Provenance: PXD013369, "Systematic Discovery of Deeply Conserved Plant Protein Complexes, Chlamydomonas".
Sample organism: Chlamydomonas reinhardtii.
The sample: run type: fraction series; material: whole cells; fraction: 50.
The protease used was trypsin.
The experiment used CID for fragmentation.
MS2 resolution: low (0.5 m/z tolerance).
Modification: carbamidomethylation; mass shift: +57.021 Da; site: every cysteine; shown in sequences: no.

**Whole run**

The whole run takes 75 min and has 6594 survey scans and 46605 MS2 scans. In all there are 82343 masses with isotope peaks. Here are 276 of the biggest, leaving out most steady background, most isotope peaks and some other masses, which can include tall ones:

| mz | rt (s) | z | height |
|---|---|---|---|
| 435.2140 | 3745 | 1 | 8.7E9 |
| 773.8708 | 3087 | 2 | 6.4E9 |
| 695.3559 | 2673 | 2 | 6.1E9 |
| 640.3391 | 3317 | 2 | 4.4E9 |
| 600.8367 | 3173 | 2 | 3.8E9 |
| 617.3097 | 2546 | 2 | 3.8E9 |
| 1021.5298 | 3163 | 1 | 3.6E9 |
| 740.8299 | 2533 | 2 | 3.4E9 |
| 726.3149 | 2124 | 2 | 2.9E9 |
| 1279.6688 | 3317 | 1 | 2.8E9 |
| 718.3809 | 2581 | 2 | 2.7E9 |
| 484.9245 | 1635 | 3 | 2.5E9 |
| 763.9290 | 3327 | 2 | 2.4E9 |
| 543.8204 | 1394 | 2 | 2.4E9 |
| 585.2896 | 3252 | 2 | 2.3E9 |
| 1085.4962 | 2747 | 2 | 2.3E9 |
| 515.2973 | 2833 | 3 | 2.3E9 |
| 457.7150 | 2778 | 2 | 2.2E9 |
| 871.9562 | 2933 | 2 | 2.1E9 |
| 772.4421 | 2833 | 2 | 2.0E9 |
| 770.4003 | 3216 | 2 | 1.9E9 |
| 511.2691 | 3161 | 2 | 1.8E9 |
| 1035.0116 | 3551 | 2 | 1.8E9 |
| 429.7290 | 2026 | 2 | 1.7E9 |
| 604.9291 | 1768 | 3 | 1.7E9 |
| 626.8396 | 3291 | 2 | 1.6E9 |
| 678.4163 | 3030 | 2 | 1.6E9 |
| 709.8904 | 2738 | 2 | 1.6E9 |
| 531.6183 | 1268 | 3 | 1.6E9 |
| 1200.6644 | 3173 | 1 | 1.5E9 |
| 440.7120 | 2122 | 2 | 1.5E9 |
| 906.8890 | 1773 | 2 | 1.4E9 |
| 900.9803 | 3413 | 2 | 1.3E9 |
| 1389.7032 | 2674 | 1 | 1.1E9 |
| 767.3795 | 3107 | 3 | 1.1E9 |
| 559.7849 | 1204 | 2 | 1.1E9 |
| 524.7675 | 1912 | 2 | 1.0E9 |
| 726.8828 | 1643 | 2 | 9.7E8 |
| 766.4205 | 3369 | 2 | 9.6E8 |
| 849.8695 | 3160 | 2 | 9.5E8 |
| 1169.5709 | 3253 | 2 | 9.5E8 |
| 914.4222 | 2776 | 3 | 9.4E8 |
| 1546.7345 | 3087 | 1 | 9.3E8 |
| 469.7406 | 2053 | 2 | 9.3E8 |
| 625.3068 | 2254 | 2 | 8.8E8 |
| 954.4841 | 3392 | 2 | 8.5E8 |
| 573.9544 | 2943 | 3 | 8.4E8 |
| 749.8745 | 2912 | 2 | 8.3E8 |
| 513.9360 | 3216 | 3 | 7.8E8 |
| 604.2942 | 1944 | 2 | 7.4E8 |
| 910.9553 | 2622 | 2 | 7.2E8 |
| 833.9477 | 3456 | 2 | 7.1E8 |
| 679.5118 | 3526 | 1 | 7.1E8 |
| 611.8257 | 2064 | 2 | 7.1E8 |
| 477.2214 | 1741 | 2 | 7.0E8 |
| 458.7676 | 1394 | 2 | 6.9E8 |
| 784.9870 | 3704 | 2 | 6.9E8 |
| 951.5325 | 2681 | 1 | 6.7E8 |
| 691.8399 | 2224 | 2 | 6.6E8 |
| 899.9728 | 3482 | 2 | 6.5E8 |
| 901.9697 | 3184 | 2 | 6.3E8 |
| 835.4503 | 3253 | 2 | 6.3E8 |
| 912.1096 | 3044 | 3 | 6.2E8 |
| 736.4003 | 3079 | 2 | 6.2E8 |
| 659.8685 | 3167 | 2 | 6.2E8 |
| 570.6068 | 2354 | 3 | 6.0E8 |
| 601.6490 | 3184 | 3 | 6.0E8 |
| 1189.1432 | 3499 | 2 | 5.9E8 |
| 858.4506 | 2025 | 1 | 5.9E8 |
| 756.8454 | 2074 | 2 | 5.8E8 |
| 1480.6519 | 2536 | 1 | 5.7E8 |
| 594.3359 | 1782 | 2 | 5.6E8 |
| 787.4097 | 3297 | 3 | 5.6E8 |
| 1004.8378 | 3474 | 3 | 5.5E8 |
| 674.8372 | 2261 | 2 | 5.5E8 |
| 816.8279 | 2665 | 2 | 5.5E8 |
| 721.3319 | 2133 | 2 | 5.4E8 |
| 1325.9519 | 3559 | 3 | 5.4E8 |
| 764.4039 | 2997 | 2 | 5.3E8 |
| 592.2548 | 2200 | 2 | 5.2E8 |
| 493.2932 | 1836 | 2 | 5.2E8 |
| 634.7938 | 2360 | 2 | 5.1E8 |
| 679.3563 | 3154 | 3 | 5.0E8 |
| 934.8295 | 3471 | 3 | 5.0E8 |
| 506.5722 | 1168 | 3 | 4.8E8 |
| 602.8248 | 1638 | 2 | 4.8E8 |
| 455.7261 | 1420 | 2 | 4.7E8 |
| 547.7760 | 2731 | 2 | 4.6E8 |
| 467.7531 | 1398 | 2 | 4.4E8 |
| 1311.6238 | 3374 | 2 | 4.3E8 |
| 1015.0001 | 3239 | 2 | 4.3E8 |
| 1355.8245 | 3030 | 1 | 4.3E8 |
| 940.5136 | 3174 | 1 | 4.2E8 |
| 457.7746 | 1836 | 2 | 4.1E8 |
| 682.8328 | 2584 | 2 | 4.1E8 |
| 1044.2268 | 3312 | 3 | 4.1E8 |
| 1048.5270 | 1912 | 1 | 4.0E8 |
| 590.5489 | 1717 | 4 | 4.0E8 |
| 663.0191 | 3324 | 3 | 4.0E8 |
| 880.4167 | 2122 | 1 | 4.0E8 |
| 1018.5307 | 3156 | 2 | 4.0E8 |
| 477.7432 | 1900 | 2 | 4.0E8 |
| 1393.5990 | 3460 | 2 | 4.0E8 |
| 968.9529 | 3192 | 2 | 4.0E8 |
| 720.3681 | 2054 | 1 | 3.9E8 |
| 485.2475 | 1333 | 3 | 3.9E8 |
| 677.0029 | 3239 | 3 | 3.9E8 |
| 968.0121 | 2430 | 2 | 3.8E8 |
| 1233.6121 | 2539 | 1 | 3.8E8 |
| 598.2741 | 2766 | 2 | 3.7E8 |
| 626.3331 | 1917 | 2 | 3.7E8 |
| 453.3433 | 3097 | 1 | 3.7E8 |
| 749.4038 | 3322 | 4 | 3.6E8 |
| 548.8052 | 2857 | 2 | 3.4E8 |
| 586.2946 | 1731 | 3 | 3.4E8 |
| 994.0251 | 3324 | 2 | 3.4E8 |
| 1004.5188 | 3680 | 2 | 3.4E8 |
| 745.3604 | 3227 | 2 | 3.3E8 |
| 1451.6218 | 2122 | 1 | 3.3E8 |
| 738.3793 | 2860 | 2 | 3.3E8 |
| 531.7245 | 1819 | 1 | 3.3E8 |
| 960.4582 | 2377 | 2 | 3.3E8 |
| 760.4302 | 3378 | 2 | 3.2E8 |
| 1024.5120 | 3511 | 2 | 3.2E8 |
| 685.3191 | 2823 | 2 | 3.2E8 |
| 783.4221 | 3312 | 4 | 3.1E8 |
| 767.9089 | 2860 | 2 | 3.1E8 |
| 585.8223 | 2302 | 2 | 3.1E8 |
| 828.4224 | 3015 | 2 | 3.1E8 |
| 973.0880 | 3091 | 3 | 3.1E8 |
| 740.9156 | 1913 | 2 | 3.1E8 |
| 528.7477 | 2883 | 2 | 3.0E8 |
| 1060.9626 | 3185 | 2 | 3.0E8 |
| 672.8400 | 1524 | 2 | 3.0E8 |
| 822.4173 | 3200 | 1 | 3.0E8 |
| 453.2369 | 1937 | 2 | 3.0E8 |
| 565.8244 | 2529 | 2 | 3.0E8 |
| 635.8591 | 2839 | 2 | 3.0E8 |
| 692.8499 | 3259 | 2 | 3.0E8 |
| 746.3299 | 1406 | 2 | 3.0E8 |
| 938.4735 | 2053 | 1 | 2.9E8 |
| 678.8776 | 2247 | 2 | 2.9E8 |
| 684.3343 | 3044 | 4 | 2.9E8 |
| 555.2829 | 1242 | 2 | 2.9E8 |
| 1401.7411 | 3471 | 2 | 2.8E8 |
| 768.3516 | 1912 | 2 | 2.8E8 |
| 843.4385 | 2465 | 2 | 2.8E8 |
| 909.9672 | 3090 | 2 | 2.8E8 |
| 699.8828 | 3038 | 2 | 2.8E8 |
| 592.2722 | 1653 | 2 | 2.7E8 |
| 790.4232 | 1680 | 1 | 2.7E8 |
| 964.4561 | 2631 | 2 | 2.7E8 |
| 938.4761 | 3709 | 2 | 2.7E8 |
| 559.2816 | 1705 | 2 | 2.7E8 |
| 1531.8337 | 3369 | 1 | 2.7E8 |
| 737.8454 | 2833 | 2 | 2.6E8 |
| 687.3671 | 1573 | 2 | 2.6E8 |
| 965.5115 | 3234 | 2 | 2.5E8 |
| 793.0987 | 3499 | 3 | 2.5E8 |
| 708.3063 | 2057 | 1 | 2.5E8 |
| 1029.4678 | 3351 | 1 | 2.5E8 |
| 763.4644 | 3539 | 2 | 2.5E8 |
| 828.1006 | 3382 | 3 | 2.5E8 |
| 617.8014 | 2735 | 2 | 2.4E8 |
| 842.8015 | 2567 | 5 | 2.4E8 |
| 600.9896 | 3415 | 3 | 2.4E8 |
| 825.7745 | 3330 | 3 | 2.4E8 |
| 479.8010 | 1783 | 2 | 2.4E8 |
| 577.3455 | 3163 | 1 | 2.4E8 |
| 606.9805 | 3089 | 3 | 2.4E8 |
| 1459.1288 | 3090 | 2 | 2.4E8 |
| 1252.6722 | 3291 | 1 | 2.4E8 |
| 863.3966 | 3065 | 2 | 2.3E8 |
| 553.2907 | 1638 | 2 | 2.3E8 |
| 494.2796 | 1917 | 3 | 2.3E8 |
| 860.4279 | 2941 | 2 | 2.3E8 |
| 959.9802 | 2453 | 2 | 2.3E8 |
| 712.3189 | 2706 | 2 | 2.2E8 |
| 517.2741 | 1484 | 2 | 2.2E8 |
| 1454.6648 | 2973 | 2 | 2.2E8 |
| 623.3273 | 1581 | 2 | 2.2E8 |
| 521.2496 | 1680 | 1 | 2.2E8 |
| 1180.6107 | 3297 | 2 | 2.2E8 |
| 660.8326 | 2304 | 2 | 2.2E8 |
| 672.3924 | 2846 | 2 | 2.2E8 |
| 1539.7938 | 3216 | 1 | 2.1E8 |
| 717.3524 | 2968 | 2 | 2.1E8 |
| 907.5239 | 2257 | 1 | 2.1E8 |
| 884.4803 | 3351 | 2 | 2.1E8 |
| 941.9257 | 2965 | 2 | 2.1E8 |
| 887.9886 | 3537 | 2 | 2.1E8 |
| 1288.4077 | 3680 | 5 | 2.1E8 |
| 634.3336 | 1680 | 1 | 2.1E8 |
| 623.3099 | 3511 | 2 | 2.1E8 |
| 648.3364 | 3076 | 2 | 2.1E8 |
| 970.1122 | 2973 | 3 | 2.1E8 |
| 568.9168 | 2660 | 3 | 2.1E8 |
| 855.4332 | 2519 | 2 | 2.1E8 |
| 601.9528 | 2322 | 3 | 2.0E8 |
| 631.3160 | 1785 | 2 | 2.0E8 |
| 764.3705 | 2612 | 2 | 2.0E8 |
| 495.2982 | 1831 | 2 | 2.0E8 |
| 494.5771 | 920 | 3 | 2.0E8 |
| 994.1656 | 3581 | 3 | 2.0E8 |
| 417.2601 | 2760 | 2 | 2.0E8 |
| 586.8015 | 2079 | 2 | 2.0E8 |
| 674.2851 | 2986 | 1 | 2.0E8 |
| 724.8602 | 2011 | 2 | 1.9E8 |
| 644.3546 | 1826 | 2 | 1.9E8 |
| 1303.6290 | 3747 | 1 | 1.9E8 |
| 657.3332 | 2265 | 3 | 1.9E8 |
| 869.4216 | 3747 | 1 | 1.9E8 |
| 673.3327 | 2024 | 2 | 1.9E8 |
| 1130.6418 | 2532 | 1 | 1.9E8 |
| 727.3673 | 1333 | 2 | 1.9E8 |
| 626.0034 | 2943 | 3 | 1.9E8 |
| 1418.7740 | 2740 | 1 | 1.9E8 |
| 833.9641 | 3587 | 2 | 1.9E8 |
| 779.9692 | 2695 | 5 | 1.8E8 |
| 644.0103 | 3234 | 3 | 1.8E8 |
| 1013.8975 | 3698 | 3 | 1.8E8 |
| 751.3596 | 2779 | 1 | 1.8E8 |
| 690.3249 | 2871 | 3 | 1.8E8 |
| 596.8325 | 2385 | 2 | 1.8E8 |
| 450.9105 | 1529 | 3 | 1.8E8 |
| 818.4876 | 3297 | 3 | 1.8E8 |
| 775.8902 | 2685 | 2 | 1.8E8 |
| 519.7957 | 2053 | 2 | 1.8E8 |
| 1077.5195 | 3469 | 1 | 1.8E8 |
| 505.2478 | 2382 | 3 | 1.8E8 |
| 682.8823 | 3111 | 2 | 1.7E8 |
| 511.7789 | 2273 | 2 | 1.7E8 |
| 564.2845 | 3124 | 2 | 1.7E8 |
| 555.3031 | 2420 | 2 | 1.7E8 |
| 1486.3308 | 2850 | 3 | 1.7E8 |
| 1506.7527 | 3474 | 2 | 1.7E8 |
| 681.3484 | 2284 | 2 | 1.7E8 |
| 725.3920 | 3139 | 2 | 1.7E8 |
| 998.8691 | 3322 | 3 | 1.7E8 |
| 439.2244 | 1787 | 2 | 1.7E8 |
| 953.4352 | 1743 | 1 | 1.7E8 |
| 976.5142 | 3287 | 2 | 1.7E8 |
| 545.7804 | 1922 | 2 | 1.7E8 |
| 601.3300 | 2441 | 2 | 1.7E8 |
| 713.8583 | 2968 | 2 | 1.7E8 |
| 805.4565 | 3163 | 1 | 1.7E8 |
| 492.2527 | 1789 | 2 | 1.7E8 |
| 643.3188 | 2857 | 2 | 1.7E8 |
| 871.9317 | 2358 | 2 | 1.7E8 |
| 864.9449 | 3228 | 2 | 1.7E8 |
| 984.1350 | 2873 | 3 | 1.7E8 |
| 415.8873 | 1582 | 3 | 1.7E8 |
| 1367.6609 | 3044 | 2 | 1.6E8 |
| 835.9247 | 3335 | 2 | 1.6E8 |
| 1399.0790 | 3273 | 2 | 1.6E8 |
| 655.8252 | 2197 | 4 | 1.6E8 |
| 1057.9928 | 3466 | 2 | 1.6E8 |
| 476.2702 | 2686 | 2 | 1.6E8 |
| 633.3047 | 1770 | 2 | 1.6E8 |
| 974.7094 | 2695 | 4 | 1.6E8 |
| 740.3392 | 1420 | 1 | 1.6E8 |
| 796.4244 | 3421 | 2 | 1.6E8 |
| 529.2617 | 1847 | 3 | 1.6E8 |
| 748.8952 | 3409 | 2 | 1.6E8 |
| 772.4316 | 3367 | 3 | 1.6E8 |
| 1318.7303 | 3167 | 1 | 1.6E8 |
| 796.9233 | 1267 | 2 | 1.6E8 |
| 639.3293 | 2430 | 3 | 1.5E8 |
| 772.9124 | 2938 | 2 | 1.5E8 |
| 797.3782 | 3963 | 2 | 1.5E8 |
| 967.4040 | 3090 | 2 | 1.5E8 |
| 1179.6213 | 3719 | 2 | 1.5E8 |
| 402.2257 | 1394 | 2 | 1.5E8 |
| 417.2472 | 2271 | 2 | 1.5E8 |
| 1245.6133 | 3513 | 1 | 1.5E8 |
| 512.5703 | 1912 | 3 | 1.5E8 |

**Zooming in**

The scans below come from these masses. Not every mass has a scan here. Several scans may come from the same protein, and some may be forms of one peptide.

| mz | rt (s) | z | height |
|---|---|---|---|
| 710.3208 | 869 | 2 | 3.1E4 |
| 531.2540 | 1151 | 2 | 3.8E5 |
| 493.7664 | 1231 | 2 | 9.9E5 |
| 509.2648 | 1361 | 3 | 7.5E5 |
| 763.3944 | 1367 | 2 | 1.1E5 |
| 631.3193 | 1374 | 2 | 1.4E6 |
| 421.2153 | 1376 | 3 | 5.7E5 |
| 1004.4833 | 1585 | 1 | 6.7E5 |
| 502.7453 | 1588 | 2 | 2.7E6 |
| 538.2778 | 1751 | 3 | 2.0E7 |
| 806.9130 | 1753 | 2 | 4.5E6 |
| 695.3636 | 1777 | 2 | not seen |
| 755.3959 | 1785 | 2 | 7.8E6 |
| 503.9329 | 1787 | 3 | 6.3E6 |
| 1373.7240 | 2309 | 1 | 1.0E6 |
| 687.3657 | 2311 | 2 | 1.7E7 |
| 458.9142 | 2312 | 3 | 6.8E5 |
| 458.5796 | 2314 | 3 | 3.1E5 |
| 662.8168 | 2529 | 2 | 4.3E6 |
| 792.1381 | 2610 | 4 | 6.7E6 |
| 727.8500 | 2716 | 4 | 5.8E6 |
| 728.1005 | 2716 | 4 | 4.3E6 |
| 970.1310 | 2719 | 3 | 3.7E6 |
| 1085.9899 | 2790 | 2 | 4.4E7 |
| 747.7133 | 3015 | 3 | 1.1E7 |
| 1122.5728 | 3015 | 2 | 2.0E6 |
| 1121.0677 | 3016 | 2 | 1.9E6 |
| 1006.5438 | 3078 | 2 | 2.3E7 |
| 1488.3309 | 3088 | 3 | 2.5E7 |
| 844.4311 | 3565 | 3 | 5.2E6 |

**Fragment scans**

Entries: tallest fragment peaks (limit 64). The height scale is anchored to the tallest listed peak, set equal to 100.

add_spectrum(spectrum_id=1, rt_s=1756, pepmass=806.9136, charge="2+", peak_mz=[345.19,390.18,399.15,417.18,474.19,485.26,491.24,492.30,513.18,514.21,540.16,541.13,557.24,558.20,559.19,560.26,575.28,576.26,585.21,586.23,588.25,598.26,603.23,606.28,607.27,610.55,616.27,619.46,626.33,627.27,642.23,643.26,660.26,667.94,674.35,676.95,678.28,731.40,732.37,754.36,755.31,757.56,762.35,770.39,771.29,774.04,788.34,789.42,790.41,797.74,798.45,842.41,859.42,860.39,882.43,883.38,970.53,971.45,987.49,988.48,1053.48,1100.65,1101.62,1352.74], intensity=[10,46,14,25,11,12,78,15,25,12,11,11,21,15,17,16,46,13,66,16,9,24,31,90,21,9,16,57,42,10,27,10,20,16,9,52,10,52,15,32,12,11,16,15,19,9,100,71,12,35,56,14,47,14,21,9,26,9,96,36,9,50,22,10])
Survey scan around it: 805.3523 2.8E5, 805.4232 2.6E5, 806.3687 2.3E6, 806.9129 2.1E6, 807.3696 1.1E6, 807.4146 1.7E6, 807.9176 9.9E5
Explained peaks:
y3 +LGR 345.19
y5 +TN 560.26
y6 +N 674.35
y7 +G 731.40
y8 +Q 859.42
y9 +Q 987.49
y10 +L 1100.65
y11 2+ +H 619.46
y12 +D 1352.74
y12 2+ 676.95
b4 513.18
b5 +L 626.33
b6 +Q 754.36
b7 +Q 882.43
b9 +GN 1053.48
y8-NH3 842.41
a4 485.26
a5 598.26
prec-H2O 2+ 797.74
b4 isotope 514.21
b5 isotope 627.27
y7 isotope 732.37
b6 isotope 755.31
y8 isotope 860.39
b7 isotope 883.38
y9 isotope 988.48
y10 isotope 1101.62
Top hit: FIDHLQQGNTNLGR [0.99]
From: RNA helicase (CHLRE_03g158750v5, A0A2K3DW82)

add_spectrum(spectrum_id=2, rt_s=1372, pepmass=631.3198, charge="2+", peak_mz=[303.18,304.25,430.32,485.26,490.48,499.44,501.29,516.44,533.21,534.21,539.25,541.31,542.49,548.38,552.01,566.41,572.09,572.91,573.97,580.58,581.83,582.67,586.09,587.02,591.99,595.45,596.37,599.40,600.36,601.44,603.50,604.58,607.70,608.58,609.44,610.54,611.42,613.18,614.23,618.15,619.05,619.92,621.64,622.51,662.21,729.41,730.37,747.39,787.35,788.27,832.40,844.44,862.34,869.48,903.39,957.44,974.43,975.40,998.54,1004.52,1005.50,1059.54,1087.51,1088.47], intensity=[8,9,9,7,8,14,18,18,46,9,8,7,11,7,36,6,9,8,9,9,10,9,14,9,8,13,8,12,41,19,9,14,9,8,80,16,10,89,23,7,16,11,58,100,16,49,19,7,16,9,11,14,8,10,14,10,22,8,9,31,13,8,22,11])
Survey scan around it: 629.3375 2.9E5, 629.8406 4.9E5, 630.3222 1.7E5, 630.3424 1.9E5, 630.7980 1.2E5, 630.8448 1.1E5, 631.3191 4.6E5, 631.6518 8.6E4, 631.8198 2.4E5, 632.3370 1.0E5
Explained peaks:
y4 430.32
y5 +A 501.29
y6 +V 600.36
y7 +E 729.41
y8 +D 844.44
y9 +C 1004.52
b4 533.21
b5 +E 662.21
b7 +VA 832.40
b8 +A 903.39
b9 +A 974.43
b10 +L 1087.51
b9-NH3 957.44
a10 1059.54
prec-H2O 2+ 622.51
b4 isotope 534.21
y6 isotope 601.44
y7 isotope 730.37
b9 isotope 975.40
y9 isotope 1005.50
b10 isotope 1088.47
Top hit: TRCDEVAAALR [0.99]
From: RNA helicase (CHLRE_03g158750v5, A0A2K3DW82)

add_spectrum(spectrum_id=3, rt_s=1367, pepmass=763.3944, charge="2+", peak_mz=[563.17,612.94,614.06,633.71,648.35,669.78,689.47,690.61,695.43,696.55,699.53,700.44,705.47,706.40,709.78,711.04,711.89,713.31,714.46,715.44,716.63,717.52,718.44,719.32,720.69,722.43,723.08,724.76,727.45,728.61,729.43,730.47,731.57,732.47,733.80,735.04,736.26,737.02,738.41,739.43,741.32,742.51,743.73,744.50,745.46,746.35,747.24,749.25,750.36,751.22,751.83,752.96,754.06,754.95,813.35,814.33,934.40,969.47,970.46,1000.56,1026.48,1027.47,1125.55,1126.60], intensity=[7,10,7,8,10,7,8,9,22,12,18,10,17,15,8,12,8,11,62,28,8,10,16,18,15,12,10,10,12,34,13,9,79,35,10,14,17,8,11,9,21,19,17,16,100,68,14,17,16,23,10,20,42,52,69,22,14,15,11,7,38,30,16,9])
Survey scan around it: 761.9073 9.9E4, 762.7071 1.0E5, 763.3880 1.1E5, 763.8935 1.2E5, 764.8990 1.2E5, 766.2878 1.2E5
Explained peaks:
y6 813.35
y8 +GV 969.47
y9 +G 1026.48
y10 +V 1125.55
y10 2+ 563.17
y12 2+ +IV 669.78
b8-H2O 695.43
prec-H2O 2+ 754.06
b8-H2O isotope 696.55
y6 isotope 814.33
y8 isotope 970.46
y9 isotope 1027.47
y10 isotope 1126.60
Top hit: TSIVVGGVPM(ox)HEQR [0.99]
From: RNA helicase (CHLRE_03g158750v5, A0A2K3DW82)

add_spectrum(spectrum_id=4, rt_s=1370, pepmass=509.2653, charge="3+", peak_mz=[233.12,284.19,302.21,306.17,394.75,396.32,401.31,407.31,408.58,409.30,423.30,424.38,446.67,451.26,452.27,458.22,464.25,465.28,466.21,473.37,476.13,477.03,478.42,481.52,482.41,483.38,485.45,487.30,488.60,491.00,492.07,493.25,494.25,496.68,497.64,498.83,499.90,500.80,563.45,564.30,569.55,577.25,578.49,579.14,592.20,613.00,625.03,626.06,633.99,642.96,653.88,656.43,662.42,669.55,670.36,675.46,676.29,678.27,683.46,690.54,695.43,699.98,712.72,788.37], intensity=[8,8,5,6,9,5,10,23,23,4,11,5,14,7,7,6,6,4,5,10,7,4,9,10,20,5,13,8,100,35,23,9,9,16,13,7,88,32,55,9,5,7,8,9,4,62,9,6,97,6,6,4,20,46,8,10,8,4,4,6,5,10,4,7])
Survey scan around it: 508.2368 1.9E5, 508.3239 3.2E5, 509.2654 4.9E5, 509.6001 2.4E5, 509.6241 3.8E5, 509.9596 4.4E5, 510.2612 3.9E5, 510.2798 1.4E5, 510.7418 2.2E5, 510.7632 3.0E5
Explained peaks:
y6 2+ 407.31
y8 2+ +GV 485.45
y10 2+ +VG 563.45
y11 2+ +V 613.00
y12 2+ +I 669.55
b3 +TSI 302.21
b4 +V 401.31
b3-H2O 284.19
b5-H2O 482.41
b5-H2O isotope 483.38
Top hit: TSIVVGGVPM(ox)HEQR [0.99]
From: RNA helicase (CHLRE_03g158750v5, A0A2K3DW82)

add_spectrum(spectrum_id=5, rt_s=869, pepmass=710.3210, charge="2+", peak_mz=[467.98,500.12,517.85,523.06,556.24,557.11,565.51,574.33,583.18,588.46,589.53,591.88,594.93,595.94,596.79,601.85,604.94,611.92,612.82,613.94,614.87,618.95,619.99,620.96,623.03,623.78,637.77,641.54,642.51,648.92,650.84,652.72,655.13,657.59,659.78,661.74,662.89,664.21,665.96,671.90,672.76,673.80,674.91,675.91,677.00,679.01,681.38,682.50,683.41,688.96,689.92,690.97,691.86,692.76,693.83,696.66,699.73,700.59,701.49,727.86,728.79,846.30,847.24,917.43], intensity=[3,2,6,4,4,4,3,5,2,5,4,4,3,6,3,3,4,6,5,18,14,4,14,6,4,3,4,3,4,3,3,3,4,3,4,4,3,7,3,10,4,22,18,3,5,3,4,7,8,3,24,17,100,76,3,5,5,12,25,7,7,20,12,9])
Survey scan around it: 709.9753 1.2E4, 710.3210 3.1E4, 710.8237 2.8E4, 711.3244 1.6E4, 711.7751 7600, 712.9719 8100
Explained peaks:
y6 619.99
y8 +PE 846.30
y9 +A 917.43
b6-H2O 556.24
b6-NH3 557.11
prec-H2O 2+ 701.49
y6 isotope 620.96
y8 isotope 847.24
Top hit: QSESAAPEPSSSSR [0.45]
From: RNA helicase (CHLRE_03g158750v5, A0A2K3DW82), if the peptide is right

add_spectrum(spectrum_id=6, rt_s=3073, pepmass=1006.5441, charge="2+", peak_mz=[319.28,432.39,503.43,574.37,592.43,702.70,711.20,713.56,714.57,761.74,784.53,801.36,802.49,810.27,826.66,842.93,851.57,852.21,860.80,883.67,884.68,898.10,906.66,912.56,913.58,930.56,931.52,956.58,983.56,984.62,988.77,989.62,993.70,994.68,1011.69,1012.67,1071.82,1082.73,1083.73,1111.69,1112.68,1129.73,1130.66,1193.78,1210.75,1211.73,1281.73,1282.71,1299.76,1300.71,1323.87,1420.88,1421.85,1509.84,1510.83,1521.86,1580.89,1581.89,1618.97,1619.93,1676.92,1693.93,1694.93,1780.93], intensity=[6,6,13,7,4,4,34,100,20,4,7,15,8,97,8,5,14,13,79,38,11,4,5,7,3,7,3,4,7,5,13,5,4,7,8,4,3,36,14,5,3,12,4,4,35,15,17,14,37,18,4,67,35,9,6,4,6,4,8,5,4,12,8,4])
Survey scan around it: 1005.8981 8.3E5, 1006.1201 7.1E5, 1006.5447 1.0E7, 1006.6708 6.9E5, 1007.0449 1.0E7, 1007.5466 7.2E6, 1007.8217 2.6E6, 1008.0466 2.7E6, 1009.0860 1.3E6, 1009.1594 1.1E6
Explained peaks:
y3 +SGR 319.28
y4 +L 432.39
y5 +A 503.43
y7 +PI 713.56
y8 +L 826.66
y9 +G 883.67
y10 +Q 1011.69
y11 +A 1082.73
y12 +Q 1210.75
y13 +I 1323.87
y14 +P 1420.88
y14 2+ 711.20
y15 +T 1521.86
y15 2+ 761.74
y16 +P 1618.97
y16 2+ 810.27
y17 2+ +T 860.80
b5 592.43
b7 +PI 802.49
b8 +Q 930.56
b10 +AQ 1129.73
b12 +GL 1299.76
b14 +PI 1509.84
b15 +A 1580.89
b16 +L 1693.93
b17 +S 1780.93
y10-H2O 993.70
y10-NH3 994.68
y12-NH3 1193.78
y17-H2O 2+ 851.57
b5-H2O 574.37
b7-H2O 784.53
b8-H2O 912.56
b9-H2O 983.56
b10-H2O 1111.69
b12-H2O 1281.73
b16-NH3 1676.92
y7 isotope 714.57
y9 isotope 884.68
b8 isotope 931.52
y10 isotope 1012.67
y11 isotope 1083.73
b10 isotope 1130.66
y12 isotope 1211.73
b12 isotope 1300.71
y14 isotope 1421.85
b14 isotope 1510.83
b15 isotope 1581.89
y16 isotope 1619.93
b16 isotope 1694.93
Top hit: YETPTPIQAQGLPIALSGR [0.99]
From: RNA helicase (CHLRE_03g158750v5, A0A2K3DW82)

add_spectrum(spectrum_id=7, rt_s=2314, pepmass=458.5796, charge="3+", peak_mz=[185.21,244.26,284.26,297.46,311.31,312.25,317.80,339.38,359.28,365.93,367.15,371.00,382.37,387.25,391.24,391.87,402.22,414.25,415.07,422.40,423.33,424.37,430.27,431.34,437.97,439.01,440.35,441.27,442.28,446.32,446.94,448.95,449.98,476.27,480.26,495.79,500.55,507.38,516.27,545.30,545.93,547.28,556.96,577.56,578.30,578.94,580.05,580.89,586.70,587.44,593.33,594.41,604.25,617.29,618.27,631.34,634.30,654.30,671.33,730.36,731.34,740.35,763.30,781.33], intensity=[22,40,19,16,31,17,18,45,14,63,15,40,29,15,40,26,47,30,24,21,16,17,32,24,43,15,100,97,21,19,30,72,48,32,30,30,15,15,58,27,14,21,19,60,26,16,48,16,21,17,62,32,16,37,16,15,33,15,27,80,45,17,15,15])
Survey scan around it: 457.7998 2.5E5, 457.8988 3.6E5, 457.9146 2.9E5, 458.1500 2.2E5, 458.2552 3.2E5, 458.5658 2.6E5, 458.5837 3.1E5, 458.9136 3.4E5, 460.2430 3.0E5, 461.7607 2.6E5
Explained peaks:
y2 +PK 244.26
y4 +TM 476.27
y5 +A 547.28
y6 +S 634.30
y6 2+ 317.80
y7 +F 781.33
y7 2+ 391.24
b4 480.26
b5 +L 593.33
b5 2+ 297.46
b6 +F 740.35
b6 2+ 371.00
b7 2+ +S 414.25
b9 2+ +AT 500.55
b5 isotope 594.41
Top hit: HQTLLFSATMPK [0.99]
From: RNA helicase (CHLRE_03g158750v5, A0A2K3DW82)

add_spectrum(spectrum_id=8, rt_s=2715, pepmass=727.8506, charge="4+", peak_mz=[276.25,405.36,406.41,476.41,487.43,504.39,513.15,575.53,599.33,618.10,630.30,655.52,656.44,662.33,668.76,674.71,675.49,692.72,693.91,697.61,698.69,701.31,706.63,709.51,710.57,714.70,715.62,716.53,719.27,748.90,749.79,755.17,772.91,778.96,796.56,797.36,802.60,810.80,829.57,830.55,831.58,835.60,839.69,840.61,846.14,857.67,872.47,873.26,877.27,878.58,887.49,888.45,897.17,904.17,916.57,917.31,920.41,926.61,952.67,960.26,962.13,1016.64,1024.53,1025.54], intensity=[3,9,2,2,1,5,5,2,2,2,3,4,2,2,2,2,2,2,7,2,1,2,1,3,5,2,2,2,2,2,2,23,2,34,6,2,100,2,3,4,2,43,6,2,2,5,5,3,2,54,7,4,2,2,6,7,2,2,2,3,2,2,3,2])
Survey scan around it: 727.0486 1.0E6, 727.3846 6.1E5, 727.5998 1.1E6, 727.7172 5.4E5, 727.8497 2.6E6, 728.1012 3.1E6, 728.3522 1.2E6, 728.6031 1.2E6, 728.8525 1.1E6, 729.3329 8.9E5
Explained peaks:
y8 887.49
y9 +H 1024.53
y13 2+ 697.61
y16 2+ +GIN 839.69
y17 2+ +D 897.17
y25 3+ 878.58
b2 +CD 276.25
b3 +E 405.36
b4 +V 504.39
b3 isotope 406.41
y8 isotope 888.45
y9 isotope 1025.54
Top hit: CDEVAAALREDGINANALHGGLNQNER selected as M+1 [0.80]; else CDEVAAALREDGINANALHGGLNQN(deam)ER [0.05]; else CDEVAAALREDGINANALHGGLN(deam)QNER [0.05]
From: RNA helicase (CHLRE_03g158750v5, A0A2K3DW82)

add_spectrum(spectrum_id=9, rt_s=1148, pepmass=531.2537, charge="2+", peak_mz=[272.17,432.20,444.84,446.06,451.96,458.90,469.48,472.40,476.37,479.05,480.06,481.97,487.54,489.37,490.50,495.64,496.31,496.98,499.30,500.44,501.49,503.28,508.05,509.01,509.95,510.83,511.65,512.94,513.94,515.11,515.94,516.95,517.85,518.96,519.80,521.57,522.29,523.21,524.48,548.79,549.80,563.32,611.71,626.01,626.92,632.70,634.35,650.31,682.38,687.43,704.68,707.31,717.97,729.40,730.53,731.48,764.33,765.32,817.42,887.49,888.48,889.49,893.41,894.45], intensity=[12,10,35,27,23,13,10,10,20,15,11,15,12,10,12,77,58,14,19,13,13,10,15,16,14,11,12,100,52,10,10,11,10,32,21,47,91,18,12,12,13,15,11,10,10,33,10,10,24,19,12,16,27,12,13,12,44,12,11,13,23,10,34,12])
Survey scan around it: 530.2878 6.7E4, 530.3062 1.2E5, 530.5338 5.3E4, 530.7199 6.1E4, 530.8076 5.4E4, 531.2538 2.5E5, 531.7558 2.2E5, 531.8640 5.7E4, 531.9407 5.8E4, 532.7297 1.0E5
Explained peaks:
y2 +PR 272.17
y4 +GF 476.37
y5 +S 563.32
y6 +S 650.31
y7 +G 707.31
y8 +G 764.33
y9 +E 893.41
y10 2+ +P 495.64
b6 499.30
prec-H2O 2+ 522.29
y8 isotope 765.32
y9 isotope 894.45
Top hit: APEGGSSGFPR [0.99]
From: RNA helicase (CHLRE_03g158750v5, A0A2K3DW82)

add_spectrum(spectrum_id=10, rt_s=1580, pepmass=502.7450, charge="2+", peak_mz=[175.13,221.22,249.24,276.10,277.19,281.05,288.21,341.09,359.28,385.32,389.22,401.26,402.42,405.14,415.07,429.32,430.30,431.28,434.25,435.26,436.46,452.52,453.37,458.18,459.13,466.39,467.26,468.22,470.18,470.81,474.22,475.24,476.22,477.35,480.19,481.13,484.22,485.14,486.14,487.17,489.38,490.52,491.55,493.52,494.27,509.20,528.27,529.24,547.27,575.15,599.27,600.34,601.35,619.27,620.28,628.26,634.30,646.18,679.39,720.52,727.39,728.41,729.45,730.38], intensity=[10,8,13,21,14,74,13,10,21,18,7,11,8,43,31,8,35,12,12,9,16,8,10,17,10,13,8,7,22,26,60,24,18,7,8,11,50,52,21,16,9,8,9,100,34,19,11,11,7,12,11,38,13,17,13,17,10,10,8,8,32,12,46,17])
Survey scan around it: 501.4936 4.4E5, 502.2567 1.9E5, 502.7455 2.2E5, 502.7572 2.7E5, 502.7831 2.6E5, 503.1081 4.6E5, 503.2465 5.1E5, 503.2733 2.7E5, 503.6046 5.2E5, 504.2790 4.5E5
Relative to scan 2, this peptide measures about 257.15 Da lighter. Recurring here: that scan's y4, y6 and y7. Shifted by that mass: scan 2's b4 to 276.10 (b2 here), b5 to 405.14 (b3 here), b7 to 575.15 (b5 here), b8 to 646.18 (b6 here).
Explained peaks:
y1 +R 175.13
y2 +L 288.21
y3 +A 359.28
y4 +A 430.30
y6 +VA 600.34
y7 +E 729.45
b2 +CD 276.10
b3 +E 405.14
b5 +VA 575.15
b6 +A 646.18
b6-H2O 628.26
a5 547.27
prec-H2O 2+ 493.52
y4 isotope 431.28
y6 isotope 601.35
y7 isotope 730.38
Top hit: CDEVAAALR [0.98]
From: RNA helicase (CHLRE_03g158750v5, A0A2K3DW82)

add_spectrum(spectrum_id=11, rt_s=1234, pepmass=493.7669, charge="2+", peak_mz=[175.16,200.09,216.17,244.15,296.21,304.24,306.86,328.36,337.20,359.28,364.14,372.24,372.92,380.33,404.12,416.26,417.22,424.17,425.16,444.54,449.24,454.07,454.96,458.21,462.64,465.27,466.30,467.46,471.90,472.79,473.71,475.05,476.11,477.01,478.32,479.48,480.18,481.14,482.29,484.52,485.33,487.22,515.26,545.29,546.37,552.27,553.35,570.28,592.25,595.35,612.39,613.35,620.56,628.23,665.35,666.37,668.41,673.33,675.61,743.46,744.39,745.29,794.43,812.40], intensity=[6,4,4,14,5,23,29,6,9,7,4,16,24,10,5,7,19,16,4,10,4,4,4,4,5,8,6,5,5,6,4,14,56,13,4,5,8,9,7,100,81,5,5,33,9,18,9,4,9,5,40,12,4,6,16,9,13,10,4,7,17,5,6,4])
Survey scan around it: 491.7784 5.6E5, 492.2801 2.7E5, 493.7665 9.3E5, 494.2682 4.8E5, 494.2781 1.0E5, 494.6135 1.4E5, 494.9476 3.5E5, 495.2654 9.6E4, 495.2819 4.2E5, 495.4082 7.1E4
Explained peaks:
y1 +R 175.16
y2 +E 304.24
y3 +I 417.22
y4 +Q 545.29
y5 +Q 673.33
y5 2+ 337.20
y6 +A 744.39
y6 2+ 372.92
b5 570.28
b7 +IE 812.40
b3-H2O 296.21
b4-H2O 424.17
b5-H2O 552.27
b6-H2O 665.35
b7-H2O 794.43
prec-H2O 2+ 484.52
y4 isotope 546.37
b5-H2O isotope 553.35
y6 isotope 745.29
Top hit: ELAQQIER [0.99]
From: RNA helicase (CHLRE_03g158750v5, A0A2K3DW82)

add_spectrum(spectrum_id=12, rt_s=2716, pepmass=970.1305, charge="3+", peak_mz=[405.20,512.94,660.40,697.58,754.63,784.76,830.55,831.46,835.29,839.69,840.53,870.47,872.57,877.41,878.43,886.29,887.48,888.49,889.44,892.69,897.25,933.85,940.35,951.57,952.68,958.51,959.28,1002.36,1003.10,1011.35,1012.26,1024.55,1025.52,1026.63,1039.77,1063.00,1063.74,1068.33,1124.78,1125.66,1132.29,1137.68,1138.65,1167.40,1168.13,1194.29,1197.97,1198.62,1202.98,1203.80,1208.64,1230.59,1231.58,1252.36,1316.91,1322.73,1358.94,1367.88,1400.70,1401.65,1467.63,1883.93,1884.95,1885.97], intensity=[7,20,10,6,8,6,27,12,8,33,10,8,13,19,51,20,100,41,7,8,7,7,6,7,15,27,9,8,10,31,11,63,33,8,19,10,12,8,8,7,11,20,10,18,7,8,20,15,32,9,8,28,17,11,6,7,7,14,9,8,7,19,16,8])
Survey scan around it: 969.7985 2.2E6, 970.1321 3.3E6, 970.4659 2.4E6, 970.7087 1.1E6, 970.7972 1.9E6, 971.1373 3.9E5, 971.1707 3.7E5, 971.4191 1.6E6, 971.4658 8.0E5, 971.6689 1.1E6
Explained peaks:
y5 660.40
y7 +GL 830.55
y8 +G 887.48
y9 +H 1024.55
y9 2+ 512.94
y10 +L 1137.68
y11 +A 1208.64
y12 +N 1322.73
y13 2+ +A 697.58
y16 2+ +GIN(deam) 839.69
y21 2+ 1132.29
y23 2+ +AA 1202.98
b3 +CDE 405.20
b11 1230.59
b13 +GI 1400.70
b17 2+ 886.29
b19 2+ +LH 1011.35
b26 2+ 1367.88
y8-NH3 870.47
y23-H2O 2+ 1194.29
b17-H2O 2+ 877.41
b18-H2O 2+ 933.85
a9 958.51
y7 isotope 831.46
y8 isotope 888.49
y9 isotope 1025.52
y10 isotope 1138.65
b11 isotope 1231.58
b13 isotope 1401.65
Top hit: CDEVAAALREDGIN(deam)ANALHGGLNQNER [0.50]; else CDEVAAALREDGINANALHGGLNQNER selected as M+1 [0.30]; else CDEVAAALREDGINAN(deam)ALHGGLNQNER [0.05]
From: RNA helicase (CHLRE_03g158750v5, A0A2K3DW82)

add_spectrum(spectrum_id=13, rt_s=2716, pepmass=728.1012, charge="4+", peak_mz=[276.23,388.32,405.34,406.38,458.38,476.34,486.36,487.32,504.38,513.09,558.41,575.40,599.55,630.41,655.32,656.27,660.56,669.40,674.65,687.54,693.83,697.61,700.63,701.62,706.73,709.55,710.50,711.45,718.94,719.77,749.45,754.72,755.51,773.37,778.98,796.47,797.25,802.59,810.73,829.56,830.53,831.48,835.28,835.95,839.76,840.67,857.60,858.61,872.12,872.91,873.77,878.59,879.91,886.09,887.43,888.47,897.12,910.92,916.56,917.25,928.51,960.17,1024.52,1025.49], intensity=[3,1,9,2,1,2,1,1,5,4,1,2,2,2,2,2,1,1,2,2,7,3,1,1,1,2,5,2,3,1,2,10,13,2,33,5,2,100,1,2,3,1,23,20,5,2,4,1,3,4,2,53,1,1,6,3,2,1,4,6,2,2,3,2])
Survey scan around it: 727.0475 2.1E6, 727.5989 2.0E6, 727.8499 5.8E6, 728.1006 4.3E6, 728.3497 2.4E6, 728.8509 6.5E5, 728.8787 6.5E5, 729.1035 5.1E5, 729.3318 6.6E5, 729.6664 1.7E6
Explained peaks:
y8 887.43
y9 +H 1024.52
y9 2+ 513.09
y13 2+ 697.61
y14 2+ +N 754.72
y16 2+ +GI 839.76
y24 3+ 835.28
y25 3+ +E 878.59
b2 +CD 276.23
b3 +E 405.34
b4 +V 504.38
y6-H2O 755.51
a4 476.34
b3 isotope 406.38
y8 isotope 888.47
y9 isotope 1025.49
Top hit: CDEVAAALREDGINANALHGGLNQNER selected as M+2 [0.98]
From: RNA helicase (CHLRE_03g158750v5, A0A2K3DW82)

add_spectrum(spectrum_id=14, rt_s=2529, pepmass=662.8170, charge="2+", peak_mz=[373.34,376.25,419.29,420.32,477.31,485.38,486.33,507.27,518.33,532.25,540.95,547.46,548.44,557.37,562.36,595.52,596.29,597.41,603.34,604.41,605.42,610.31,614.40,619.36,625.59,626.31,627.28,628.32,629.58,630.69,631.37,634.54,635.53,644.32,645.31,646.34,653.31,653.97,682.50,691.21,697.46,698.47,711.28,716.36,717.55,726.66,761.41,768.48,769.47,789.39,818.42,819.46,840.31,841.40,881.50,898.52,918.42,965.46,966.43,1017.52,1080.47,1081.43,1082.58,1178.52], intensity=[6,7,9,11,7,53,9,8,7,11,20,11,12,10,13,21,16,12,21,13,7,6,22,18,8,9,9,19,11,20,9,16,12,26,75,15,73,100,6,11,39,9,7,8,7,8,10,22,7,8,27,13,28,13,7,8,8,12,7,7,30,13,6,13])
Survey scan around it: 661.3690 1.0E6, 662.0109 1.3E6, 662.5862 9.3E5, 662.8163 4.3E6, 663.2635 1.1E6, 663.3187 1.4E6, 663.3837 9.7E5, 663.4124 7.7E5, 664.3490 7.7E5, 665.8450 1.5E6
Explained peaks:
y4 485.38
y5 +E 614.40
y6 +F 761.41
y7 +G 818.42
y8 +M(ox) 965.46
y9 +D 1080.47
y9 2+ 540.95
b4 507.27
b6 +GF 711.28
b7 +E 840.31
b10 +PQI 1178.52
prec-H2O 2+ 653.97
y4 isotope 486.33
y7 isotope 819.46
b7 isotope 841.40
y8 isotope 966.43
y9 isotope 1081.43
Top hit: MLDM(ox)GFEPQIK [0.99]
From: RNA helicase (CHLRE_03g158750v5, A0A2K3DW82)

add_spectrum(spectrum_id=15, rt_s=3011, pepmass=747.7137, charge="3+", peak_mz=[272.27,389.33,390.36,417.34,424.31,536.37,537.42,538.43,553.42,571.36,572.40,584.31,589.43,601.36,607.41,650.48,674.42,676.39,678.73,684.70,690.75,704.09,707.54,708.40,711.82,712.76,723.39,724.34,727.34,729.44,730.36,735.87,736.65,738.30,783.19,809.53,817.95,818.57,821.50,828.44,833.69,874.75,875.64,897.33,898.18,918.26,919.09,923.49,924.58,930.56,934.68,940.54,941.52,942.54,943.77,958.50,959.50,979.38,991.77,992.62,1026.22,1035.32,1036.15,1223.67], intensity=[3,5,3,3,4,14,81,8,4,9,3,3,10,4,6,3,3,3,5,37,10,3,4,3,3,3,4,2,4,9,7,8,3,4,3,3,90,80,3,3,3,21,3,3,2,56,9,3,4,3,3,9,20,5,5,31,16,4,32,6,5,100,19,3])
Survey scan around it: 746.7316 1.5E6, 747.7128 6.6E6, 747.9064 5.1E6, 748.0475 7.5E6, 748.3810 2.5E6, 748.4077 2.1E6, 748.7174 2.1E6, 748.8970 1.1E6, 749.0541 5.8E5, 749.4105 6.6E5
Explained peaks:
y13 2+ 817.95
y14 2+ +I 874.75
y15 2+ +S 918.26
y16 2+ +F 991.77
y17 2+ +S 1035.32
y17 3+ 690.75
b6-H2O 589.43
Top hit: TASFSIPMIQHCLNQQPLR [0.90]
From: RNA helicase (CHLRE_03g158750v5, A0A2K3DW82)

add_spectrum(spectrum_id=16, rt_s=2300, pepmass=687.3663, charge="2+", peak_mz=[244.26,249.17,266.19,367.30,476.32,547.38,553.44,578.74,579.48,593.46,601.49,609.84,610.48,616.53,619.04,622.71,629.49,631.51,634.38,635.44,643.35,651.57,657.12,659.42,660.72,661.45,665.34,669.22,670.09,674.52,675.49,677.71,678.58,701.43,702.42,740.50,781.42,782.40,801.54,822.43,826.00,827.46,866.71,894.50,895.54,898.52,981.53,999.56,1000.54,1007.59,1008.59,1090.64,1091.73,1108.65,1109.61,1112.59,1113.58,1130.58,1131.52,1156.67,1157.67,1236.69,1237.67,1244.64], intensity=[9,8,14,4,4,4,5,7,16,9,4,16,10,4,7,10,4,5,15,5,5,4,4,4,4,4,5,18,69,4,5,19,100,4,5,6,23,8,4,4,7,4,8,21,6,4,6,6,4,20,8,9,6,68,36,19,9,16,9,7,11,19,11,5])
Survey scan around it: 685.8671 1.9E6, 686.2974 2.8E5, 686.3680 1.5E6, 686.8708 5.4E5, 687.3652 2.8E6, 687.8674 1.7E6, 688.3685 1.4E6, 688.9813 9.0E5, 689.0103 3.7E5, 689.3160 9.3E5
The same neutral mass as scan 7, at another charge and at about the same time. Shared peaks include scan 7's b5, b6, y2, y4, y5, y6 and y7.
Explained peaks:
y2 +PK 244.26
y4 +TM 476.32
y5 +A 547.38
y6 +S 634.38
y7 +F 781.42
y8 +L 894.50
y9 +L 1007.59
y10 +T 1108.65
y11 +Q 1236.69
y11 2+ 619.04
b2 +HQ 266.19
b3 +T 367.30
b5 +LL 593.46
b6 +F 740.50
b7 +S 827.46
b8 +A 898.52
b9 +T 999.56
b10 +M 1130.58
y10-H2O 1090.64
y11-H2O 2+ 609.84
b2-NH3 249.17
b9-H2O 981.53
b10-H2O 1112.59
prec-H2O 2+ 678.58
y6 isotope 635.44
y7 isotope 782.40
y8 isotope 895.54
b9 isotope 1000.54
y9 isotope 1008.59
y10-H2O isotope 1091.73
y10 isotope 1109.61
b10 isotope 1131.52
y11 isotope 1237.67
Top hit: HQTLLFSATMPK [0.99]
From: RNA helicase (CHLRE_03g158750v5, A0A2K3DW82)

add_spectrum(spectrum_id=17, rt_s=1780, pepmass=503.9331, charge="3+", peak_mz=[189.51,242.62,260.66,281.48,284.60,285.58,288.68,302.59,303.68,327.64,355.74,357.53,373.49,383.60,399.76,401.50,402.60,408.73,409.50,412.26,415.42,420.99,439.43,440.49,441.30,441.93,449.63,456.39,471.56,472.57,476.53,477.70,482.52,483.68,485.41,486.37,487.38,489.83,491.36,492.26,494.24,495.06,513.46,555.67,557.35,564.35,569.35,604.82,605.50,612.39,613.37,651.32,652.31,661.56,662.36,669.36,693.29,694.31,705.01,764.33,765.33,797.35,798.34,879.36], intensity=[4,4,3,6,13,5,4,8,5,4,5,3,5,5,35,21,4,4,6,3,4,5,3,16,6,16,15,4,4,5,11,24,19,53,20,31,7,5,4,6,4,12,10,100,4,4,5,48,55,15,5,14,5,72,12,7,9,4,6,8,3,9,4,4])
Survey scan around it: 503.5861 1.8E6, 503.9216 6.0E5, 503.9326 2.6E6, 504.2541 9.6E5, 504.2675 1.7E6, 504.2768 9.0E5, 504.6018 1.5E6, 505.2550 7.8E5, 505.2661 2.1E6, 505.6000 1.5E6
Against scan 4, the neutral mass is about 16.00 Da lighter. The peaks in common include scan 4's b3 and b4. Shifted by that mass, divided by the ion's charge: scan 4's y8 2+ to 477.70, y10 2+ to 555.67, y12 2+ to 661.56.
Explained peaks:
y4 569.35
y6 +PM 797.35
y8 2+ +GV 477.70
y10 2+ +VG 555.67
y12 2+ +IV 661.56
b3 +TSI 302.59
b4 +V 401.50
y3-NH3 415.42
b5-H2O 482.52
b4 isotope 402.60
y6 isotope 798.34
Top hit: TSIVVGGVPMHEQR [0.99]
From: RNA helicase (CHLRE_03g158750v5, A0A2K3DW82)

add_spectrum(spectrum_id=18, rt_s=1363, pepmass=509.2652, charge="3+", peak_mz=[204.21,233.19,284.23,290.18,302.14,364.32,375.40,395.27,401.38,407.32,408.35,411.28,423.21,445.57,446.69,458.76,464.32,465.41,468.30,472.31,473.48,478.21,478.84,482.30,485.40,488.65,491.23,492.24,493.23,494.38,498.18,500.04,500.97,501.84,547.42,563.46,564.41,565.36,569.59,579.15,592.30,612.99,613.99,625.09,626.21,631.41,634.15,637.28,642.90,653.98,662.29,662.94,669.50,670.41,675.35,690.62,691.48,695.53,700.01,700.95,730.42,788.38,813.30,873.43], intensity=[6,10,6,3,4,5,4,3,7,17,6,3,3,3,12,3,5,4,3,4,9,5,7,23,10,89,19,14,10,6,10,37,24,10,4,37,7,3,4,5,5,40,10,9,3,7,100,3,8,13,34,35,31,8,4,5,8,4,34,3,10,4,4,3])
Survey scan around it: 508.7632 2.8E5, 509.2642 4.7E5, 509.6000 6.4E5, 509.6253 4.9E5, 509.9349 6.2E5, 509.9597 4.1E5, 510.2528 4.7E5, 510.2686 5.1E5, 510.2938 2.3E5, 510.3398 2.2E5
The same precursor as scan 4 and at about the same time. Recurring here: scan 4's b3, b4, y6 2+, y8 2+, y10 2+, y11 2+ and y12 2+.
Explained peaks:
y6 813.30
y6 2+ 407.32
y8 2+ +GV 485.40
y10 2+ +VG 563.46
y11 2+ +V 612.99
y12 2+ +I 669.50
y12 3+ 446.69
b3 +TSI 302.14
b4 +V 401.38
b3-H2O 284.23
b5-H2O 482.30
Top hit: TSIVVGGVPM(ox)HEQR [0.99]
From: RNA helicase (CHLRE_03g158750v5, A0A2K3DW82)

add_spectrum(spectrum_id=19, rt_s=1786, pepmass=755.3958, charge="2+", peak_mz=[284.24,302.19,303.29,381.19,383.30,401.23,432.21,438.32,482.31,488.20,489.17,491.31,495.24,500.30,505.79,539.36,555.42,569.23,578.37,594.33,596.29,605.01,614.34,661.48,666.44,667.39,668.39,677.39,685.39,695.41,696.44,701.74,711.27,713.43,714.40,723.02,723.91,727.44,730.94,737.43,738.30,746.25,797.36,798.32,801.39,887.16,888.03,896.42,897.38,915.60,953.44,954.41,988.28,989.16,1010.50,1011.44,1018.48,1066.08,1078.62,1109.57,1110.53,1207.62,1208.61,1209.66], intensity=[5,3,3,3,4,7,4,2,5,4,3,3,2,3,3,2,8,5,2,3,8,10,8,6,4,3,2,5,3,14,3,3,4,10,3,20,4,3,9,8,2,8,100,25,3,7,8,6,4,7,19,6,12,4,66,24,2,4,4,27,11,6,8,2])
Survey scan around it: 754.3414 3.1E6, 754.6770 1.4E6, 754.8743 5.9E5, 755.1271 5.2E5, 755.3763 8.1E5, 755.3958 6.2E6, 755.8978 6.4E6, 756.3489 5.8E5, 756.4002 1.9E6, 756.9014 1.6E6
Same neutral mass as scan 17, in a different charge state and at about the same time. Shared peaks include scan 17's b3, b4, y4, y6, y10 2+ and y12 2+.
Explained peaks:
y3 +EQR 432.21
y4 +H 569.23
y6 +PM 797.36
y7 +V 896.42
y8 +G 953.44
y9 +G 1010.50
y9 2+ 505.79
y10 +V 1109.57
y10 2+ 555.42
y11 +V 1208.61
y11 2+ 605.01
y12 2+ +I 661.48
b3 +TSI 302.19
b4 +V 401.23
b5 +V 500.30
b7 +GG 614.34
b8 +V 713.43
b11 +PMH 1078.62
b12 +E 1207.62
b3-H2O 284.24
b4-H2O 383.30
b5-H2O 482.31
b6-H2O 539.36
b7-H2O 596.29
b8-H2O 695.41
a8 685.39
prec-H2O 2+ 746.25
b8-H2O isotope 696.44
b8 isotope 714.40
y6 isotope 798.32
y7 isotope 897.38
y8 isotope 954.41
y9 isotope 1011.44
y10 isotope 1110.53
y11 isotope 1209.66
Top hit: TSIVVGGVPMHEQR [0.99]
From: RNA helicase (CHLRE_03g158750v5, A0A2K3DW82)

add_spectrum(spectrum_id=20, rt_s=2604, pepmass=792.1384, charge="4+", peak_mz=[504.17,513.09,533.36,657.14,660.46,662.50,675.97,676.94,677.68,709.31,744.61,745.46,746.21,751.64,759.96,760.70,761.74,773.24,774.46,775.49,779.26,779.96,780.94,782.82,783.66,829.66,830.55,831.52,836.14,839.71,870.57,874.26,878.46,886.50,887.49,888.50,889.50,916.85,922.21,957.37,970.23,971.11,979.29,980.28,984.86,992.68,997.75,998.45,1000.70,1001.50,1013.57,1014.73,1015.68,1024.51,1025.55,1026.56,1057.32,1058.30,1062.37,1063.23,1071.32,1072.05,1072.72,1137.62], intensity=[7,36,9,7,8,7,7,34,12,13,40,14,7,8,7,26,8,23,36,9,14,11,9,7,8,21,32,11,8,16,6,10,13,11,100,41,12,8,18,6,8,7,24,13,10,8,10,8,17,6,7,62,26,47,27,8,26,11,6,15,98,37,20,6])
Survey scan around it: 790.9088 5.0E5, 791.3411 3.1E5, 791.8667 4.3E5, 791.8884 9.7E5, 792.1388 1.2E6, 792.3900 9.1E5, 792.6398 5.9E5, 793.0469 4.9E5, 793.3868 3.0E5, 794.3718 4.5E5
Explained peaks:
y5 660.46
y7 +GL 830.55
y8 +G 887.49
y9 +H 1024.51
y9 2+ 513.09
y10 +L 1137.62
y16 2+ 839.71
b4 533.36
b13 2+ 744.61
b15 2+ +GI 829.66
b17 2+ +NA 922.21
b18 2+ +N 979.29
b19 2+ +A 1014.73
b19 3+ 676.94
b20 2+ +L 1071.32
b28 3+ 997.75
y8-NH3 870.57
b9-NH3 957.37
y6 or b14 2+ 773.24
b16 2+ or b8-NH3 886.50
y26 3+ or b26 3+ 916.85
y7 isotope 831.52
y8 isotope 888.50
y9 isotope 1025.55
Top hit: TRCDEVAAALREDGINANALHGGLNQNER selected as M+1 [0.95]
From: RNA helicase (CHLRE_03g158750v5, A0A2K3DW82)

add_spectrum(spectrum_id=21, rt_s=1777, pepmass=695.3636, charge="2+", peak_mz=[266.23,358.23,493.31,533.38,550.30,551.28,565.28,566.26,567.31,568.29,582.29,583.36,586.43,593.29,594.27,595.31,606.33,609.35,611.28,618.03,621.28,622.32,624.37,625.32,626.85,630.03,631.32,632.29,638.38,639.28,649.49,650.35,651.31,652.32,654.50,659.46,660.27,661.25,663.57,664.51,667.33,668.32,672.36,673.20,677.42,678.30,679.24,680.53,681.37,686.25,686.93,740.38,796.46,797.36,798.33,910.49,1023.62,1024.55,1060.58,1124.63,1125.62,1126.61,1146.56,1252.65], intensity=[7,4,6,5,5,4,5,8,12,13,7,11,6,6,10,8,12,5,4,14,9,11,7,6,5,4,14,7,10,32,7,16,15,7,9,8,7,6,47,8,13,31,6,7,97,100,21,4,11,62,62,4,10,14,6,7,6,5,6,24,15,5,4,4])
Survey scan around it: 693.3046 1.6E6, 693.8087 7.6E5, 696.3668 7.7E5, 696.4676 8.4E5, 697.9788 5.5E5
Compared with scan 16, this peptide measures about 15.99 Da heavier. Shared peaks include scan 16's b2, b5 and b6. Moved by the same mass: scan 16's b10 to 1146.56, y6 to 650.35, y7 to 797.36, y8 to 910.49, y9 to 1023.62.
Explained peaks:
y6 650.35
y7 +F 797.36
y8 +L 910.49
y9 +L 1023.62
y10 +T 1124.63
y11 +Q 1252.65
y11 2+ 626.85
b2 +HQ 266.23
b5 +TLL 593.29
b6 +F 740.38
b10 1146.56
b11 2+ +P 622.32
y11-H2O 2+ 618.03
a5 565.28
prec-H2O 2+ 686.25
y7 isotope 798.33
y10 isotope 1125.62
Top hit: HQTLLFSATM(ox)PK [0.99]
From: RNA helicase (CHLRE_03g158750v5, A0A2K3DW82)

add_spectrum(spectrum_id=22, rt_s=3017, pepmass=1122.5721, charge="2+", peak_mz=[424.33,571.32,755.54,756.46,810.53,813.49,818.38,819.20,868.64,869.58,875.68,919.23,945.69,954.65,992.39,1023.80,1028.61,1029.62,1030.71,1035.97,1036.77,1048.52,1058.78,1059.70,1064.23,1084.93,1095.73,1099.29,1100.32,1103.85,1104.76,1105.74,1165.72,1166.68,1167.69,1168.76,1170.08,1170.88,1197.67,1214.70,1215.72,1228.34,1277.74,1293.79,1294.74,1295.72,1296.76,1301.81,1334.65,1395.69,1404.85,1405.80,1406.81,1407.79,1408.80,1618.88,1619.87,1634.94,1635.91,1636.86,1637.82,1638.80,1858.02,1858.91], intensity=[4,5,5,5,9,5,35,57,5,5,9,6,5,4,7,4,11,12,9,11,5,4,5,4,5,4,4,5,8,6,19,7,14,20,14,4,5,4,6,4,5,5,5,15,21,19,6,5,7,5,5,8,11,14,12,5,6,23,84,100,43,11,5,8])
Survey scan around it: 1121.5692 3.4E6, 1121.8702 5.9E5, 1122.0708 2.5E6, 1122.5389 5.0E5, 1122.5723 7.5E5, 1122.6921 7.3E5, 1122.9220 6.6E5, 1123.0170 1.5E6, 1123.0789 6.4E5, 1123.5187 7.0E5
Explained peaks:
y6 755.54
y7 +L 868.64
y8 +C 1028.61
y9 +H 1165.72
y10 +Q(deam) 1294.74
y11 +I 1407.79
y13 +PM 1635.91
y13 2+ 818.38
y17 2+ 1035.97
b11 1214.70
b16 1858.02
y10-NH3 1277.74
y13-NH3 1618.88
b11-NH3 1197.67
y10 isotope 1295.72
y11 isotope 1408.80
y13-NH3 isotope 1619.87
y13 isotope 1636.86
Top hit: TASFSIPMIQ(deam)HCLNQQPLR selected as M+2 [0.45]; else TASFSIPMIQHCLN(deam)QQPLR selected as M+2 [0.20]; else TASFSIPMIQHCLNQ(deam)QPLR selected as M+2 [0.15]; else TASFSIPMIQHCLNQQ(deam)PLR selected as M+2 [0.10]
From: RNA helicase (CHLRE_03g158750v5, A0A2K3DW82)

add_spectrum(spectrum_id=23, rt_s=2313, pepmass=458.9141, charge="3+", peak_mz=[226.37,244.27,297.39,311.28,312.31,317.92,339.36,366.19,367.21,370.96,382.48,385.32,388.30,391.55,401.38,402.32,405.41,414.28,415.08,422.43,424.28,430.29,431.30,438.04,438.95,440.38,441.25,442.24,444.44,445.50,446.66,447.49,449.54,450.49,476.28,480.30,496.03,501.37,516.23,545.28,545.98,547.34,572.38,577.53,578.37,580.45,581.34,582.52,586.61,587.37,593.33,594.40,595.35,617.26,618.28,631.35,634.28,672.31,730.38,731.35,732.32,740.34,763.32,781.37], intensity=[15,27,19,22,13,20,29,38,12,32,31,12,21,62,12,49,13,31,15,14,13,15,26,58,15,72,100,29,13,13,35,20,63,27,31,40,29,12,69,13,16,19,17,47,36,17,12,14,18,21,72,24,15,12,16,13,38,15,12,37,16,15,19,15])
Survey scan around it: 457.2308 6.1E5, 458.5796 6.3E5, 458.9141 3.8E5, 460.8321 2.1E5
Explained peaks:
y2 +PK 244.27
y4 +TM 476.28
y5 +A 547.34
y6 +S 634.28
y6 2+ 317.92
y7 +F 781.37
y7 2+ 391.55
b4 480.30
b5 +L 593.33
b5 2+ 297.39
b6 +F 740.34
b6 2+ 370.96
b7 2+ +S 414.28
b5 isotope 594.40
Top hit: HQTLLFSATMPK selected as M+1 [0.99]
From: RNA helicase (CHLRE_03g158750v5, A0A2K3DW82)

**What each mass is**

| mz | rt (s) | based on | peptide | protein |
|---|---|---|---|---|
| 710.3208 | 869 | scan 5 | QSESAAPEPSSSSR (only a guess) | RNA helicase (A0A2K3DW82), if the peptide is right |
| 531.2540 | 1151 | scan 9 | APEGGSSGFPR | RNA helicase (A0A2K3DW82) |
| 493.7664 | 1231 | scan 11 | ELAQQIER | RNA helicase (A0A2K3DW82) |
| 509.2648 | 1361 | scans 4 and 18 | TSIVVGGVPM(ox)HEQR | RNA helicase (A0A2K3DW82) |
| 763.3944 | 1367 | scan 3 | TSIVVGGVPM(ox)HEQR | RNA helicase (A0A2K3DW82) |
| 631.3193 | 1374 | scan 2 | TRCDEVAAALR | RNA helicase (A0A2K3DW82) |
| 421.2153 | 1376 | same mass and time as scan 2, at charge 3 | TRCDEVAAALR | RNA helicase (A0A2K3DW82) |
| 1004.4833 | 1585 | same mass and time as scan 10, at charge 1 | CDEVAAALR | RNA helicase (A0A2K3DW82) |
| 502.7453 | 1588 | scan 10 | CDEVAAALR | RNA helicase (A0A2K3DW82) |
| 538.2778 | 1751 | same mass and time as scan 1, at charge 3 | FIDHLQQGNTNLGR | RNA helicase (A0A2K3DW82) |
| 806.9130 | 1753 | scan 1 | FIDHLQQGNTNLGR | RNA helicase (A0A2K3DW82) |
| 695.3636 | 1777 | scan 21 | HQTLLFSATM(ox)PK | RNA helicase (A0A2K3DW82) |
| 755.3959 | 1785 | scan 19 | TSIVVGGVPMHEQR | RNA helicase (A0A2K3DW82) |
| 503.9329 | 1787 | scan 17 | TSIVVGGVPMHEQR | RNA helicase (A0A2K3DW82) |
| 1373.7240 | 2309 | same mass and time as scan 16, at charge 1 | HQTLLFSATMPK | RNA helicase (A0A2K3DW82) |
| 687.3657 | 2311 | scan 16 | HQTLLFSATMPK | RNA helicase (A0A2K3DW82) |
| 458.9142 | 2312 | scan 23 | HQTLLFSATMPK selected as M+1 | RNA helicase (A0A2K3DW82) |
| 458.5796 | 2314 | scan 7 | HQTLLFSATMPK | RNA helicase (A0A2K3DW82) |
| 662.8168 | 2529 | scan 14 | MLDM(ox)GFEPQIK | RNA helicase (A0A2K3DW82) |
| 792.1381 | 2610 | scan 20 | TRCDEVAAALREDGINANALHGGLNQNER selected as M+1 | RNA helicase (A0A2K3DW82) |
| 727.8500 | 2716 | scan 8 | CDEVAAALREDGINANALHGGLNQNER selected as M+1 (uncertain) | RNA helicase (A0A2K3DW82) |
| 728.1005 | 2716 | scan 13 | CDEVAAALREDGINANALHGGLNQNER selected as M+2 | RNA helicase (A0A2K3DW82) |
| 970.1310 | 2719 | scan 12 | CDEVAAALREDGIN(deam)ANALHGGLNQNER (uncertain) | RNA helicase (A0A2K3DW82) |
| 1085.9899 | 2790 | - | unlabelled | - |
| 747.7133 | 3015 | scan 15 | TASFSIPMIQHCLNQQPLR | RNA helicase (A0A2K3DW82) |
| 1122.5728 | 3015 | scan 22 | TASFSIPMIQ(deam)HCLNQQPLR selected as M+2 (uncertain) | RNA helicase (A0A2K3DW82) |
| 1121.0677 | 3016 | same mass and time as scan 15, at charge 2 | TASFSIPMIQHCLNQQPLR | RNA helicase (A0A2K3DW82) |
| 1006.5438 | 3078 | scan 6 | YETPTPIQAQGLPIALSGR | RNA helicase (A0A2K3DW82) |
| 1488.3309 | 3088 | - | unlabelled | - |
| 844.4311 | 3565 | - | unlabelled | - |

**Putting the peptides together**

- Scans 1, 2, 3, 4, 6, 7, 8, 9, 10, 11, 12, 13, 14, 15, 16, 17, 18, 19, 20, 21, 22 and 23: 12 peptides of RNA helicase (CHLRE_03g158750v5, A0A2K3DW82). These scans cover residues 26-36, 141-159, 172-190, 205-212, 227-240, 257-270, 282-292, 302-313 and 386-414 of its 570 residues. Scan 5 may belong here too.